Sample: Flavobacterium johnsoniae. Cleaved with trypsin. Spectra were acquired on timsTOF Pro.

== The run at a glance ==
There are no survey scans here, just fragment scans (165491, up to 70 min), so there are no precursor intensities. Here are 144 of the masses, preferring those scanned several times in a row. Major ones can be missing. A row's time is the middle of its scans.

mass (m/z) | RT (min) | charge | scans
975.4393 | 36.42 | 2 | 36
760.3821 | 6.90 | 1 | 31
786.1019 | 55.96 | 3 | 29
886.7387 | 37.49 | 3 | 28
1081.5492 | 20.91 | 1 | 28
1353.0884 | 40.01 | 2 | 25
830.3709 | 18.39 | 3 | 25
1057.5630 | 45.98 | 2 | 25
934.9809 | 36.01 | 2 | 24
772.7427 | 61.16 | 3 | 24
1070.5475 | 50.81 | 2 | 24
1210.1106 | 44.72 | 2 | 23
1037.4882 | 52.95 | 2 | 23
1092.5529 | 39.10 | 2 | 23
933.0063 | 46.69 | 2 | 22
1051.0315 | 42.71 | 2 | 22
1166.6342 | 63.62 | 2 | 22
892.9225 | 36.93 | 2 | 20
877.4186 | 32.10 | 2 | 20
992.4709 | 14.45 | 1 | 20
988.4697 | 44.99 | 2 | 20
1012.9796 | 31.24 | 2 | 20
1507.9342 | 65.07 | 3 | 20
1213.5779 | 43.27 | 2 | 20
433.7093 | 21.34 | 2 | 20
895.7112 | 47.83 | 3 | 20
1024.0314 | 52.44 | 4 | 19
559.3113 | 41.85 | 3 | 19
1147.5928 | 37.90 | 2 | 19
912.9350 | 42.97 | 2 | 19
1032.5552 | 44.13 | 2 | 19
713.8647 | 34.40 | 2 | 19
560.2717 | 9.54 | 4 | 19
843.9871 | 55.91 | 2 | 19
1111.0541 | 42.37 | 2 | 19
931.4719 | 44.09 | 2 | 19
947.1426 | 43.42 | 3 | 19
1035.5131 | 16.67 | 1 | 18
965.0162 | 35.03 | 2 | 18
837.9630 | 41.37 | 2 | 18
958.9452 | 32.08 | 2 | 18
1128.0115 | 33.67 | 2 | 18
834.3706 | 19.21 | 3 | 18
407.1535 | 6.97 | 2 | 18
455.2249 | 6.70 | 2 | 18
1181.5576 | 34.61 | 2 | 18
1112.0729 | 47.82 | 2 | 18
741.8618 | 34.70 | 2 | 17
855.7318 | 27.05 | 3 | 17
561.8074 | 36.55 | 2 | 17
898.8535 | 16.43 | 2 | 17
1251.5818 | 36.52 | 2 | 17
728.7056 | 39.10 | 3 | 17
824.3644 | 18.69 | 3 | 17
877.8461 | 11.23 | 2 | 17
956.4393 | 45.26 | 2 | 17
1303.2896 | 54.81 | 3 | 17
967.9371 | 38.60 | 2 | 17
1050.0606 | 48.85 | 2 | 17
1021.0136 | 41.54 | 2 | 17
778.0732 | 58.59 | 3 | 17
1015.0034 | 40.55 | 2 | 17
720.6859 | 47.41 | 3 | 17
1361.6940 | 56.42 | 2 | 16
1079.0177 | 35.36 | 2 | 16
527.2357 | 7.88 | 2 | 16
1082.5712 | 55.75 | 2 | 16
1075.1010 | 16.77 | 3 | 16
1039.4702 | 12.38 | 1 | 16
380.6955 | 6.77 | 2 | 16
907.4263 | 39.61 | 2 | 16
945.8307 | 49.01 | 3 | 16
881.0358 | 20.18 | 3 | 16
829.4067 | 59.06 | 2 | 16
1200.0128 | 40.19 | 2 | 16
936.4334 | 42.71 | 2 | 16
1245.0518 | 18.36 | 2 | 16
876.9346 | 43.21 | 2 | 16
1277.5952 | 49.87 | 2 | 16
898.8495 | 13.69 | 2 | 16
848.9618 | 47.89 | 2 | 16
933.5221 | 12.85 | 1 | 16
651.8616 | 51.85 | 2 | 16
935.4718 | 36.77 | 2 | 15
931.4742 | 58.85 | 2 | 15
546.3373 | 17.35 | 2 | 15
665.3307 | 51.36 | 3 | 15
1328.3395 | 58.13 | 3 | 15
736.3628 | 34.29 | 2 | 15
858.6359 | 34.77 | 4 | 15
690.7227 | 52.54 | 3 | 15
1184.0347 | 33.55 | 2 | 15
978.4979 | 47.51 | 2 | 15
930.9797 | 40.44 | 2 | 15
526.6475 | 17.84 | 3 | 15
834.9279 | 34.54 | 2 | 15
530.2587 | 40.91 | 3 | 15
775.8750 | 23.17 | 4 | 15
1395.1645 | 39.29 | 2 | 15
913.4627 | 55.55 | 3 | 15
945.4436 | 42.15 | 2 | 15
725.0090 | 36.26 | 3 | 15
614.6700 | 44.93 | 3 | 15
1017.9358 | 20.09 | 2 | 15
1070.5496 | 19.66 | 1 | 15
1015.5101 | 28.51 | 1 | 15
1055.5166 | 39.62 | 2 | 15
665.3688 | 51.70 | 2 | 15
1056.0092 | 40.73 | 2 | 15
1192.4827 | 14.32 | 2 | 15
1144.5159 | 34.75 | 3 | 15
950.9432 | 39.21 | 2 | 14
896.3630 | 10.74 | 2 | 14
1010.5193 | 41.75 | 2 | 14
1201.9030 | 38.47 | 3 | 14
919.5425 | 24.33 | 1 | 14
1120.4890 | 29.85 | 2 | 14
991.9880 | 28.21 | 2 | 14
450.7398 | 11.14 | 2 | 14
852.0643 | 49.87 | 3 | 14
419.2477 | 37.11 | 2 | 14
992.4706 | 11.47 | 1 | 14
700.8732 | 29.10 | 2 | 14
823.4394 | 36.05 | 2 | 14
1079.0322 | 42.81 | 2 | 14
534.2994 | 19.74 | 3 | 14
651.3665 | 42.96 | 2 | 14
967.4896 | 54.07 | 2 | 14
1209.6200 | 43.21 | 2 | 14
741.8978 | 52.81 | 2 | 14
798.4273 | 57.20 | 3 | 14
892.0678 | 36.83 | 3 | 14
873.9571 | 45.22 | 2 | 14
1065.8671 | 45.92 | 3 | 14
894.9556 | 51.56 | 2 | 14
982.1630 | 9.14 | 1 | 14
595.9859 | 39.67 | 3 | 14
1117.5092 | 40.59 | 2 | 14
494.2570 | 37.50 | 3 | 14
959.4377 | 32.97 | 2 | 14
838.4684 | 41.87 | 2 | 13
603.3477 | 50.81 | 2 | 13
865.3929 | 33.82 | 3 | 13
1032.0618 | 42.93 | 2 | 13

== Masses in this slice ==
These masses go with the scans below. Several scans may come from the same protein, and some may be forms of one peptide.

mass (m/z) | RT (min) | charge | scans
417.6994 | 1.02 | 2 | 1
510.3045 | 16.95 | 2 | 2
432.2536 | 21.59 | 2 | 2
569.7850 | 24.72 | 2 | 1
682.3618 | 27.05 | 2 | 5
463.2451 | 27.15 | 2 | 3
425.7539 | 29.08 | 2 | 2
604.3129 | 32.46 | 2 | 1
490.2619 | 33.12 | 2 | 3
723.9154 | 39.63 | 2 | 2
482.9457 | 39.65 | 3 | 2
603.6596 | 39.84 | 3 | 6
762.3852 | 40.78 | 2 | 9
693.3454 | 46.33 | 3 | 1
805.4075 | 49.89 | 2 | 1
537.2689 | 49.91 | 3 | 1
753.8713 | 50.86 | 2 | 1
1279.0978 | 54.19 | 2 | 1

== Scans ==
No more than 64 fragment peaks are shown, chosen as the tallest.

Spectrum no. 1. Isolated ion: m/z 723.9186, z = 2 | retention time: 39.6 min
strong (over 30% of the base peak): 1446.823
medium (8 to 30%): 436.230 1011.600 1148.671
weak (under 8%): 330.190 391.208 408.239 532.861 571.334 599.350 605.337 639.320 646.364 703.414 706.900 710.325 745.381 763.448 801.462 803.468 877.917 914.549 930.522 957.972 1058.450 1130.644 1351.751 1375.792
Annotated peaks:
| m/z | ion |
|---|---|
| 605.34 | y5+ |
| 801.46 | y7+ |
| 914.55 | y8+ |
| 1011.60 | y9+ |
| 1148.67 | y10+ |
| 1375.79 | y12+ |
| 436.23 | b4+ |
| 646.36 | b6+ |
| 571.33 | b11++ |
| 1130.64 | y10-H2O+ |
| 1446.82 | precursor+ |
Suggested sequence: ANIHPLPVLVSMR (0.99)
Protein: DNA mismatch repair protein MutS domain protein (Fjoh_2709, A5FGE2)

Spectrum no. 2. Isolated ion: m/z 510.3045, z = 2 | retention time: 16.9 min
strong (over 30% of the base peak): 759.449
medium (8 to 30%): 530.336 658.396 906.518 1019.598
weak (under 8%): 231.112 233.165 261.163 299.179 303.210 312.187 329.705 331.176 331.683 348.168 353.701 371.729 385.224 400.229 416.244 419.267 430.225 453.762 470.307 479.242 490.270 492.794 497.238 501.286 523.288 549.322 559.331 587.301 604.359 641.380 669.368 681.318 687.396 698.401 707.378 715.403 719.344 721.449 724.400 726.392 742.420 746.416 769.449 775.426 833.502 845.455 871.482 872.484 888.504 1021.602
Annotated peaks:
| m/z | ion |
|---|---|
| 303.21 | y2+ |
| 530.34 | y4+ |
| 658.40 | y5+ |
| 329.71 | y5++ |
| 759.45 | y6+ |
| 906.52 | y7+ |
| 453.76 | y7++ |
| 261.16 | b2+ |
| 490.27 | b4+ |
| 400.23 | y3-NH3+ |
| 641.38 | y5-NH3+ |
| 742.42 | y6-NH3+ |
| 888.50 | y7-H2O+ |
| 233.17 | a2+ |
| 1019.60 | precursor+ |
Suggested sequence: IFTQINKR (0.99)
Protein: DNA mismatch repair protein MutS domain protein (Fjoh_2709, A5FGE2)

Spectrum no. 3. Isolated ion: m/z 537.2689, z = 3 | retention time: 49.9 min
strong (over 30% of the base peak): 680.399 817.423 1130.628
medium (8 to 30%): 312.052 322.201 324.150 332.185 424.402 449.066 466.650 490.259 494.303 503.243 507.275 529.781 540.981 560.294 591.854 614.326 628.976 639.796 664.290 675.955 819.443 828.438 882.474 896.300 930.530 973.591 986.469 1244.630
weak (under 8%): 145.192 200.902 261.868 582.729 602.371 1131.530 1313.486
Annotated peaks:
| m/z | ion |
|---|---|
| 494.30 | y4+ |
| 817.42 | y6+ |
| 930.53 | y7+ |
| 1130.63 | y9+ |
| 332.19 | y5-NH3++ |
| 614.33 | y10-H2O++ |
Suggested sequence: NSYDSLIHWISFK (0.85); none of these (0.15)
Protein: DNA mismatch repair protein MutS domain protein (Fjoh_2709, A5FGE2)

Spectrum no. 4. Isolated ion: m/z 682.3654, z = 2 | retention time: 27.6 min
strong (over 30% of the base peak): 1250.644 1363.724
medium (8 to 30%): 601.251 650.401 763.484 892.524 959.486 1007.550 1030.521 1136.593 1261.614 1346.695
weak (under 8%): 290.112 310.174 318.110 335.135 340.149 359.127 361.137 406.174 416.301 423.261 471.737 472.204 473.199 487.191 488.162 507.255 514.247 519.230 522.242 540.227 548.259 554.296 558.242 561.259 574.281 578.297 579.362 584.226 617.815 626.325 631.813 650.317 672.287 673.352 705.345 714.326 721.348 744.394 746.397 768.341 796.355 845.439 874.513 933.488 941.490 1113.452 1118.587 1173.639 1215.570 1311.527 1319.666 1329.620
Annotated peaks:
| m/z | ion |
|---|---|
| 416.30 | y3+ |
| 579.36 | y4+ |
| 650.40 | y5+ |
| 763.48 | y6+ |
| 892.52 | y7+ |
| 1007.55 | y8+ |
| 1136.59 | y9+ |
| 1250.64 | y10+ |
| 472.20 | b4+ |
| 601.25 | b5+ |
| 714.33 | b6+ |
| 874.51 | y7-H2O+ |
| 1118.59 | y9-H2O+ |
| 340.15 | b3-NH3+ |
| 584.23 | b5-NH3+ |
| 768.34 | b7-NH3+ |
| 673.35 | precursor-H2O++ |
| 1363.72 | precursor+ |
| 488.16 | NEDE internal |
Suggested sequence: INEDEIAYLKR (0.99)
Protein: DNA mismatch repair protein MutS domain protein (Fjoh_2709, A5FGE2)
Further peaks fit a co-eluting peptide: NGYANTASYLYK (2+), giving y2+ 310.17, b3+ 335.14, b4+ 406.17, y3+ 423.26, y6+ 744.39, y7+ 845.44, y8+ 959.49, y9+ 1030.52

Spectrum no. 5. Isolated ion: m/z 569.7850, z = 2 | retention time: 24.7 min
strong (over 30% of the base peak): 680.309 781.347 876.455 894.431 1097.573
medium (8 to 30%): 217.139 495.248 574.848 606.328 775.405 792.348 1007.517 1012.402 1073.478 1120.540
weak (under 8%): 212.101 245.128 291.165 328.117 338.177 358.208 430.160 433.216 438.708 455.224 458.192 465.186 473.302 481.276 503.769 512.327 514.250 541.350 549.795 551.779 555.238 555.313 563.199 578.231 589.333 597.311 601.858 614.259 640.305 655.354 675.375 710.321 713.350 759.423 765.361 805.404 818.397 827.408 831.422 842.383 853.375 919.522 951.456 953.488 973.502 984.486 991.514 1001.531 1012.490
Annotated peaks:
| m/z | ion |
|---|---|
| 291.17 | y3+ |
| 781.35 | y8+ |
| 894.43 | y9+ |
| 1007.52 | y10+ |
| 245.13 | b2+ |
| 217.14 | a2+ |
Suggested sequence: MILTGSNMSGK (0.99)
Protein: DNA mismatch repair protein MutS domain protein (Fjoh_2709, A5FGE2)

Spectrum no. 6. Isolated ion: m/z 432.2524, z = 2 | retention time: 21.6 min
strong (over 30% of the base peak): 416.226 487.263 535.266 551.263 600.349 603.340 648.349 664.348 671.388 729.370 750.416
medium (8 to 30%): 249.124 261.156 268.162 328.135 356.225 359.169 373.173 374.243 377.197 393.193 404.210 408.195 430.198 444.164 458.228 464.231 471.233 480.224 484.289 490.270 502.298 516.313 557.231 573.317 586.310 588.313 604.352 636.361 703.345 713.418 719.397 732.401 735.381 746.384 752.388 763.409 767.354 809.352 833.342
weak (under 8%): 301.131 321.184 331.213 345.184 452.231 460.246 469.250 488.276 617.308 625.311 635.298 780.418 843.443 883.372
Relative to scan 2, the neutral mass is about 156.10 Da lighter. Recurring here: that scan's b2+ and b4+. Shifted by that mass: scan 2's y5+ to 502.30 (y4+ here), y7+ to 750.42 (y6+ here).
Annotated peaks:
| m/z | ion |
|---|---|
| 374.24 | y3+ |
| 502.30 | y4+ |
| 750.42 | y6+ |
| 261.16 | b2+ |
| 490.27 | b4+ |
| 603.34 | b5+ |
| 484.29 | y4-H2O+ |
| 586.31 | y5-NH3+ |
| 732.40 | y6-H2O+ |
Suggested sequence: IFTQINK (0.98)
Protein: DNA mismatch repair protein MutS domain protein (Fjoh_2709, A5FGE2)

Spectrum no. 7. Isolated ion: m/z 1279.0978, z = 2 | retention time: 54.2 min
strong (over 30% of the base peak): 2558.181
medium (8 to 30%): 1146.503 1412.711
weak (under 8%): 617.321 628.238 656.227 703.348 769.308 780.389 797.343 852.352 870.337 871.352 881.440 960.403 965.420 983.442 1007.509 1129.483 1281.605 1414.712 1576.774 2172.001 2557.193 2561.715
Annotated peaks:
| m/z | ion |
|---|---|
| 1007.51 | y10+ |
| 2172.00 | y19+ |
| 797.34 | b7+ |
| 960.40 | b8+ |
Suggested sequence: VGNDTYFYPQSFMILTGSNMSGK (0.60); none of these (0.40)
Protein: DNA mismatch repair protein MutS domain protein (Fjoh_2709, A5FGE2), if the peptide is right
Further peaks fit a co-eluting peptide: FDDDYITLYPSAYLTYNLNEK (2+), giving y5+ 617.32, b6+ 769.31, y6+ 780.39, y7+ 881.44, b8+ 983.44, b9+ 1146.50, y12+ 1412.71

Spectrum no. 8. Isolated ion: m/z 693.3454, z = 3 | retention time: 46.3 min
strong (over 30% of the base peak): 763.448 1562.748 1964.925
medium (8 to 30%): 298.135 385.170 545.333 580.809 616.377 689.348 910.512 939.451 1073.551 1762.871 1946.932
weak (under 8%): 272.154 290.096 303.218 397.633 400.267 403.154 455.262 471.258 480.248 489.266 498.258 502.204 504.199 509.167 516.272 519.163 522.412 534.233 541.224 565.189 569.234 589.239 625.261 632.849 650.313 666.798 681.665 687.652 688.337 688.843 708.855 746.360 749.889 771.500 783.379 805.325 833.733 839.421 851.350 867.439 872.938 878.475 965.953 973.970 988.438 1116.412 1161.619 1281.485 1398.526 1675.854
Annotated peaks:
| m/z | ion |
|---|---|
| 303.22 | y2+ |
| 545.33 | y4+ |
| 616.38 | y5+ |
| 763.45 | y6+ |
| 910.51 | y7+ |
| 580.81 | y9++ |
| 688.84 | y11++ |
| 746.36 | y12++ |
| 1562.75 | y13+ |
| 1675.85 | y14+ |
| 1762.87 | y15+ |
| 939.45 | y16++ |
| 1964.93 | y17+ |
| 516.27 | b5+ |
| 872.94 | y15-H2O++ |
| 1946.93 | y17-H2O+ |
| 973.97 | y17-H2O++ |
| 298.14 | b3-H2O+ |
| 385.17 | b4-H2O+ |
| 498.26 | b5-H2O+ |
| 290.10 | SDS internal |
Suggested sequence: LSDSLADSESYFFAEIKR (0.99)
Protein: DNA mismatch repair protein MutS domain protein (Fjoh_2709, A5FGE2)

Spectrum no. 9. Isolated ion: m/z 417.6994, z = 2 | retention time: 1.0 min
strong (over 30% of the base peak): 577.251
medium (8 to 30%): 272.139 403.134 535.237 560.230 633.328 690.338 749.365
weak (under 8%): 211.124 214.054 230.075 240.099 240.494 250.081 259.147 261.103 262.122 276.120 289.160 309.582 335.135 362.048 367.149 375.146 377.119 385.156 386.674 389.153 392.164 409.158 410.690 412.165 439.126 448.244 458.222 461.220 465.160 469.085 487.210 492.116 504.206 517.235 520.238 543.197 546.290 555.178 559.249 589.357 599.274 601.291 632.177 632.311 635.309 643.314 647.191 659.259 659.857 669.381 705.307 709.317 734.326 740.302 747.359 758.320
Annotated peaks:
| m/z | ion |
|---|---|
| 289.16 | y2+ |
| 577.25 | y4+ |
| 690.34 | y5+ |
| 747.36 | y6+ |
| 272.14 | y2-NH3+ |
| 560.23 | y4-NH3+ |
Suggested sequence: SGIC(+57.02)QNR (0.95)
Protein: DNA mismatch repair protein MutS domain protein (Fjoh_2709, A5FGE2)

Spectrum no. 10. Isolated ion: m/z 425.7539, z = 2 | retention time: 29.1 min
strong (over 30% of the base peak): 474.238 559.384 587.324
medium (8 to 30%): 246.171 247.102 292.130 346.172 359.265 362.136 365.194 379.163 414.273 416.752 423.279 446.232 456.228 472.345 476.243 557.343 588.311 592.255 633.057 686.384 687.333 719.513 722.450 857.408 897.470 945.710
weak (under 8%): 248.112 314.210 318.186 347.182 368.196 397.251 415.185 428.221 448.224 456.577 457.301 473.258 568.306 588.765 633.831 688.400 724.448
Annotated peaks:
| m/z | ion |
|---|---|
| 359.27 | y3+ |
| 472.35 | y4+ |
| 559.38 | y5+ |
| 722.45 | y6+ |
| 292.13 | b2+ |
| 379.16 | b3+ |
| 362.14 | b3-NH3+ |
| 474.24 | b4-H2O+ |
| 587.32 | b5-H2O+ |
| 588.31 | b5-NH3+ |
| 686.38 | b6-H2O+ |
| 416.75 | precursor-H2O++ |
| 314.21 | SLL internal |
Suggested sequence: QYSLLVK (0.99)
Protein: DNA mismatch repair protein MutS domain protein (Fjoh_2709, A5FGE2)

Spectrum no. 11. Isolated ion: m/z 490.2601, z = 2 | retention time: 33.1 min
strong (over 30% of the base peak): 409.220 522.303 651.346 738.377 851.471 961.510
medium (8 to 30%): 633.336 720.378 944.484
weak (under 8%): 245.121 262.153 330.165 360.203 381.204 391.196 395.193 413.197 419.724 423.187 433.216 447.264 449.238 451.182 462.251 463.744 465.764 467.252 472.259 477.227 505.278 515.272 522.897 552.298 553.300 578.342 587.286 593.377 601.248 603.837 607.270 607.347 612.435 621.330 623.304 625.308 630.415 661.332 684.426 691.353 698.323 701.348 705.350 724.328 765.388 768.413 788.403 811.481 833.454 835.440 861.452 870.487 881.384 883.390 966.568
Annotated peaks:
| m/z | ion |
|---|---|
| 262.15 | y2+ |
| 409.22 | y3+ |
| 522.30 | y4+ |
| 651.35 | y5+ |
| 738.38 | y6+ |
| 851.47 | y7+ |
| 245.12 | y2-NH3+ |
| 505.28 | y4-NH3+ |
| 633.34 | y5-H2O+ |
| 833.45 | y7-H2O+ |
| 553.30 | b5-H2O+ |
| 701.35 | b6-NH3+ |
| 330.17 | LSE internal |
Suggested sequence: QLSELFSR (0.90)
Protein: DNA mismatch repair protein MutS domain protein (Fjoh_2709, A5FGE2)

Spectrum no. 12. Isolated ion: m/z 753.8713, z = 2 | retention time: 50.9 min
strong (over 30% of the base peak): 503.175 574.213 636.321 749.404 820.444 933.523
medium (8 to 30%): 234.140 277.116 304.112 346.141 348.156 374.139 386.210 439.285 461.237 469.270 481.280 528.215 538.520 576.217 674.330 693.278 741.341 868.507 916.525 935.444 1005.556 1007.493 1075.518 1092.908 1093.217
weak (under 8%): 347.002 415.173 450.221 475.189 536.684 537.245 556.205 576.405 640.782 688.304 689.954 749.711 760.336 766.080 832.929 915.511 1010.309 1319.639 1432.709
Annotated peaks:
| m/z | ion |
|---|---|
| 450.22 | y4+ |
| 537.25 | y5+ |
| 636.32 | y6+ |
| 749.40 | y7+ |
| 820.44 | y8+ |
| 933.52 | y9+ |
| 374.14 | b3+ |
| 503.18 | b4+ |
| 574.21 | b5+ |
| 915.51 | y9-H2O+ |
| 556.21 | b5-H2O+ |
| 346.14 | a3+ |
| 277.12 | FE internal |
| 304.11 | STD internal |
| 348.16 | FEA internal |
| 461.24 | FEAL internal |
Suggested sequence: (-17.03)-QDFEALAIVSTDSK (0.99)
Protein: DNA mismatch repair protein MutS domain protein (Fjoh_2709, A5FGE2)

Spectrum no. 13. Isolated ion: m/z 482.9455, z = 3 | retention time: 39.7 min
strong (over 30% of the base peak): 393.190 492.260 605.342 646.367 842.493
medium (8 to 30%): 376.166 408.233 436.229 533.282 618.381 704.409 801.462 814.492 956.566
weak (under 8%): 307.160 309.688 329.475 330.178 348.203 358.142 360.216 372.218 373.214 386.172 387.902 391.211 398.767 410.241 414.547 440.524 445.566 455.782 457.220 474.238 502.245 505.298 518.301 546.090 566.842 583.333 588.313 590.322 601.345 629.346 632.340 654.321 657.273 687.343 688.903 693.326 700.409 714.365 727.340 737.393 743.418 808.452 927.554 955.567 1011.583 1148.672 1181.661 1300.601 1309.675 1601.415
The same neutral mass as scan 1, in a different charge state and at about the same time. The peaks in common include that scan's b4+, b6+, y5+, y7+ and y10+.
Annotated peaks:
| m/z | ion |
|---|---|
| 393.19 | y3+ |
| 492.26 | y4+ |
| 605.34 | y5+ |
| 704.41 | y6+ |
| 801.46 | y7+ |
| 1148.67 | y10+ |
| 436.23 | b4+ |
| 533.28 | b5+ |
| 646.37 | b6+ |
| 743.42 | b7+ |
| 372.22 | b7++ |
| 842.49 | b8+ |
| 955.57 | b9+ |
| 376.17 | y3-NH3+ |
| 588.31 | y5-NH3+ |
| 629.35 | b6-NH3+ |
| 408.23 | a4+ |
| 814.49 | a8+ |
| 348.20 | IHP internal |
Suggested sequence: ANIHPLPVLVSMR (0.99)
Protein: DNA mismatch repair protein MutS domain protein (Fjoh_2709, A5FGE2)

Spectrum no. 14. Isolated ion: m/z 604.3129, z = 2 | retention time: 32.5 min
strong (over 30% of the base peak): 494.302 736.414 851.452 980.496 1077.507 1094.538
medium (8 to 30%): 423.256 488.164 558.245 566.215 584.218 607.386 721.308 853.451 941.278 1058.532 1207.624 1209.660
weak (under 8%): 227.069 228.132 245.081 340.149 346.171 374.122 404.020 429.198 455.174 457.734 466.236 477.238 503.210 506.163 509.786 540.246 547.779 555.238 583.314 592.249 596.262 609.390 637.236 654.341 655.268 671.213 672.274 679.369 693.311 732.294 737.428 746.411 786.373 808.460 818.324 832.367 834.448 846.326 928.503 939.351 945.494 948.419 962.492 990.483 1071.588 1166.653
Against scan 4, the neutral mass is about 156.11 Da lighter. Shifted by that mass: that scan's y4+ to 423.26 (y3+ here), y5+ to 494.30 (y4+ here), y6+ to 607.39 (y5+ here), y7+ to 736.41 (y6+ here), y8+ to 851.45 (y7+ here).
Annotated peaks:
| m/z | ion |
|---|---|
| 423.26 | y3+ |
| 494.30 | y4+ |
| 607.39 | y5+ |
| 736.41 | y6+ |
| 851.45 | y7+ |
| 980.50 | y8+ |
| 1094.54 | y9+ |
| 547.78 | y9++ |
| 228.13 | b2+ |
| 948.42 | b8+ |
| 962.49 | y8-H2O+ |
| 1077.51 | y9-NH3+ |
| 340.15 | b3-NH3+ |
| 455.17 | b4-NH3+ |
| 584.22 | b5-NH3+ |
| 1207.62 | precursor+ |
| 374.12 | EDE internal |
| 429.20 | DEIA internal |
| 477.24 | EIAY internal |
| 488.16 | NEDE internal |
Suggested sequence: INEDEIAYLK (0.99)
Protein: DNA mismatch repair protein MutS domain protein (Fjoh_2709, A5FGE2)

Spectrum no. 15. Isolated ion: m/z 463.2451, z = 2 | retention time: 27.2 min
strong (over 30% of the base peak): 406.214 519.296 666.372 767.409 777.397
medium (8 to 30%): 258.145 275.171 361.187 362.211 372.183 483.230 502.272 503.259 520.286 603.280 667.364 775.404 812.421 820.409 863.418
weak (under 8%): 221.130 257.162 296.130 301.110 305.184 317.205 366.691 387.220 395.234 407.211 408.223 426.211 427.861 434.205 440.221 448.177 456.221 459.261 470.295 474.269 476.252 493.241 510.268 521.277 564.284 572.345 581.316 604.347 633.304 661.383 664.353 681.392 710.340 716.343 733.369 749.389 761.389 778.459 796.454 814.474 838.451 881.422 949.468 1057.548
Annotated peaks:
| m/z | ion |
|---|---|
| 275.17 | y2+ |
| 406.21 | y3+ |
| 519.30 | y4+ |
| 666.37 | y5+ |
| 767.41 | y6+ |
| 838.45 | y7+ |
| 520.29 | b5+ |
| 257.16 | y2-H2O+ |
| 258.15 | y2-NH3+ |
| 749.39 | y6-H2O+ |
| 502.27 | b5-H2O+ |
| 633.30 | b6-H2O+ |
| 362.21 | TFL internal |
Suggested sequence: SATFLMQK (0.99)
Protein: DNA mismatch repair protein MutS domain protein (Fjoh_2709, A5FGE2)

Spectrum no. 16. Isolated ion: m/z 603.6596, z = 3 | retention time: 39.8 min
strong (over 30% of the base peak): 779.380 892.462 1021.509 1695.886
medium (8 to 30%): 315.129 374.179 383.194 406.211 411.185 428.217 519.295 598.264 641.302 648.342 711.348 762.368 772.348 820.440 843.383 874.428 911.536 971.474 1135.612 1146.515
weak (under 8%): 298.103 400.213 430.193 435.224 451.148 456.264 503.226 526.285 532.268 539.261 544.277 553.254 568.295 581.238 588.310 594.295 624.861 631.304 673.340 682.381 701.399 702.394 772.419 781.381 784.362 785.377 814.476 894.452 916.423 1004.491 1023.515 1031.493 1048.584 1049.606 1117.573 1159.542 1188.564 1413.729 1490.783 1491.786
Annotated peaks:
| m/z | ion |
|---|---|
| 588.31 | y5+ |
| 701.40 | y6+ |
| 814.48 | y7+ |
| 911.54 | y8+ |
| 456.26 | y8++ |
| 1048.58 | y9+ |
| 1135.61 | y10+ |
| 624.86 | y11++ |
| 1491.79 | y13+ |
| 1695.89 | y15+ |
Suggested sequence: IGFENLSHPLLNPTTR (0.99)
Protein: DNA mismatch repair protein MutS domain protein (Fjoh_2709, A5FGE2)
Further peaks fit a co-eluting peptide: ANELMELMQK (2+), giving b3+ 315.13, y3+ 406.21, y4+ 519.30, y5+ 648.34, y6+ 779.38, y7+ 892.46, y8+ 1021.51

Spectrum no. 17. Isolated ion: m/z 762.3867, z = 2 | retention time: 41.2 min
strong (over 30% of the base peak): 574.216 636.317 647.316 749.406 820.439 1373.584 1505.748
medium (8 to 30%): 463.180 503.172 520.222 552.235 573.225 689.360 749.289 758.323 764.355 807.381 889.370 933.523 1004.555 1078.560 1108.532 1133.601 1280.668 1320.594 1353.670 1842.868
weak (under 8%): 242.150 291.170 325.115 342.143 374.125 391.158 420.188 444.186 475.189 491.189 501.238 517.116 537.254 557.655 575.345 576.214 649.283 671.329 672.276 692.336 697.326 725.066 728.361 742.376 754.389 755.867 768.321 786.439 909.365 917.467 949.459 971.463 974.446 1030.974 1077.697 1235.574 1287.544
Relative to scan 12, the neutral mass is about 17.03 Da heavier. Recurring here: scan 12's y5+, y6+, y7+, y8+ and y9+.
Annotated peaks:
| m/z | ion |
|---|---|
| 537.25 | y5+ |
| 636.32 | y6+ |
| 749.41 | y7+ |
| 820.44 | y8+ |
| 933.52 | y9+ |
| 1004.56 | y10+ |
| 1133.60 | y11+ |
| 1280.67 | y12+ |
| 391.16 | b3+ |
| 520.22 | y5-NH3+ |
| 503.17 | b4-NH3+ |
| 573.23 | b5-H2O+ |
| 574.22 | b5-NH3+ |
| 463.18 | DFEA internal |
Suggested sequence: QDFEALAIVSTDSK (0.99)
Protein: DNA mismatch repair protein MutS domain protein (Fjoh_2709, A5FGE2)

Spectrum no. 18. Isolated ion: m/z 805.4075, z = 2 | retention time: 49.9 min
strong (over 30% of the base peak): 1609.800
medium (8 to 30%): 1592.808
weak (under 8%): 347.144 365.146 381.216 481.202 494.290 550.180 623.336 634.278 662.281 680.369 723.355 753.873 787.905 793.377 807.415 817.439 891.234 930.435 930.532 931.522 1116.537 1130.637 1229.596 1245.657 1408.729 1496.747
Same neutral mass as scan 3, at another charge and at about the same time. The peaks in common include that scan's y6+, y7+ and y9+.
Annotated peaks:
| m/z | ion |
|---|---|
| 381.22 | y3+ |
| 494.29 | y4+ |
| 680.37 | y5+ |
| 817.44 | y6+ |
| 930.53 | y7+ |
| 1130.64 | y9+ |
| 1245.66 | y10+ |
| 623.34 | y10++ |
| 1408.73 | y11+ |
| 365.15 | b3+ |
| 793.38 | b7+ |
| 930.44 | b8+ |
| 1229.60 | b10+ |
| 550.18 | b5-NH3+ |
| 662.28 | b6-H2O+ |
| 723.36 | b12-H2O++ |
| 1609.80 | precursor+ |
Suggested sequence: NSYDSLIHWISFK (0.99)
Protein: DNA mismatch repair protein MutS domain protein (Fjoh_2709, A5FGE2)

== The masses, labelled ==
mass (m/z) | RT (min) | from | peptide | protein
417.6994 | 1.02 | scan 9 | SGIC(+57.02)QNR | DNA mismatch repair protein MutS domain protein (A5FGE2)
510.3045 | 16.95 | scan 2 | IFTQINKR | DNA mismatch repair protein MutS domain protein (A5FGE2)
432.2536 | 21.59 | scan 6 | IFTQINK | DNA mismatch repair protein MutS domain protein (A5FGE2)
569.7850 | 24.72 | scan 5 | MILTGSNMSGK | DNA mismatch repair protein MutS domain protein (A5FGE2)
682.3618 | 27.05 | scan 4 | INEDEIAYLKR | DNA mismatch repair protein MutS domain protein (A5FGE2)
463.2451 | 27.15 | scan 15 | SATFLMQK | DNA mismatch repair protein MutS domain protein (A5FGE2)
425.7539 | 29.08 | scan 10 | QYSLLVK | DNA mismatch repair protein MutS domain protein (A5FGE2)
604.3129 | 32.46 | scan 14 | INEDEIAYLK | DNA mismatch repair protein MutS domain protein (A5FGE2)
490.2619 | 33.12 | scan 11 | QLSELFSR | DNA mismatch repair protein MutS domain protein (A5FGE2)
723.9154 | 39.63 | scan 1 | ANIHPLPVLVSMR | DNA mismatch repair protein MutS domain protein (A5FGE2)
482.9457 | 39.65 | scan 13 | ANIHPLPVLVSMR | DNA mismatch repair protein MutS domain protein (A5FGE2)
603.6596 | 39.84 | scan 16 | IGFENLSHPLLNPTTR | DNA mismatch repair protein MutS domain protein (A5FGE2)
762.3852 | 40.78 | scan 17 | QDFEALAIVSTDSK | DNA mismatch repair protein MutS domain protein (A5FGE2)
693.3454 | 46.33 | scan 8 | LSDSLADSESYFFAEIKR | DNA mismatch repair protein MutS domain protein (A5FGE2)
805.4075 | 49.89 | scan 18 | NSYDSLIHWISFK | DNA mismatch repair protein MutS domain protein (A5FGE2)
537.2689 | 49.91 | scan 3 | NSYDSLIHWISFK | DNA mismatch repair protein MutS domain protein (A5FGE2)
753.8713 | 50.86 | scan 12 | (-17.03)-QDFEALAIVSTDSK | DNA mismatch repair protein MutS domain protein (A5FGE2)
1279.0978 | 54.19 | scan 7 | VGNDTYFYPQSFMILTGSNMSGK (uncertain) | DNA mismatch repair protein MutS domain protein (A5FGE2), if the peptide is right

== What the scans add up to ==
- Scans 1, 2, 3, 4, 5, 6, 8, 9, 10, 11, 12, 13, 14, 15, 16, 17 and 18: 14 peptides of DNA mismatch repair protein MutS domain protein (Fjoh_2709, A5FGE2). These scans cover residues 14-21, 85-95, 172-198, 270-276, 308-315, 390-405, 418-428, 453-483 and 572-586 of its 590 residues. Scan 7 may belong here too.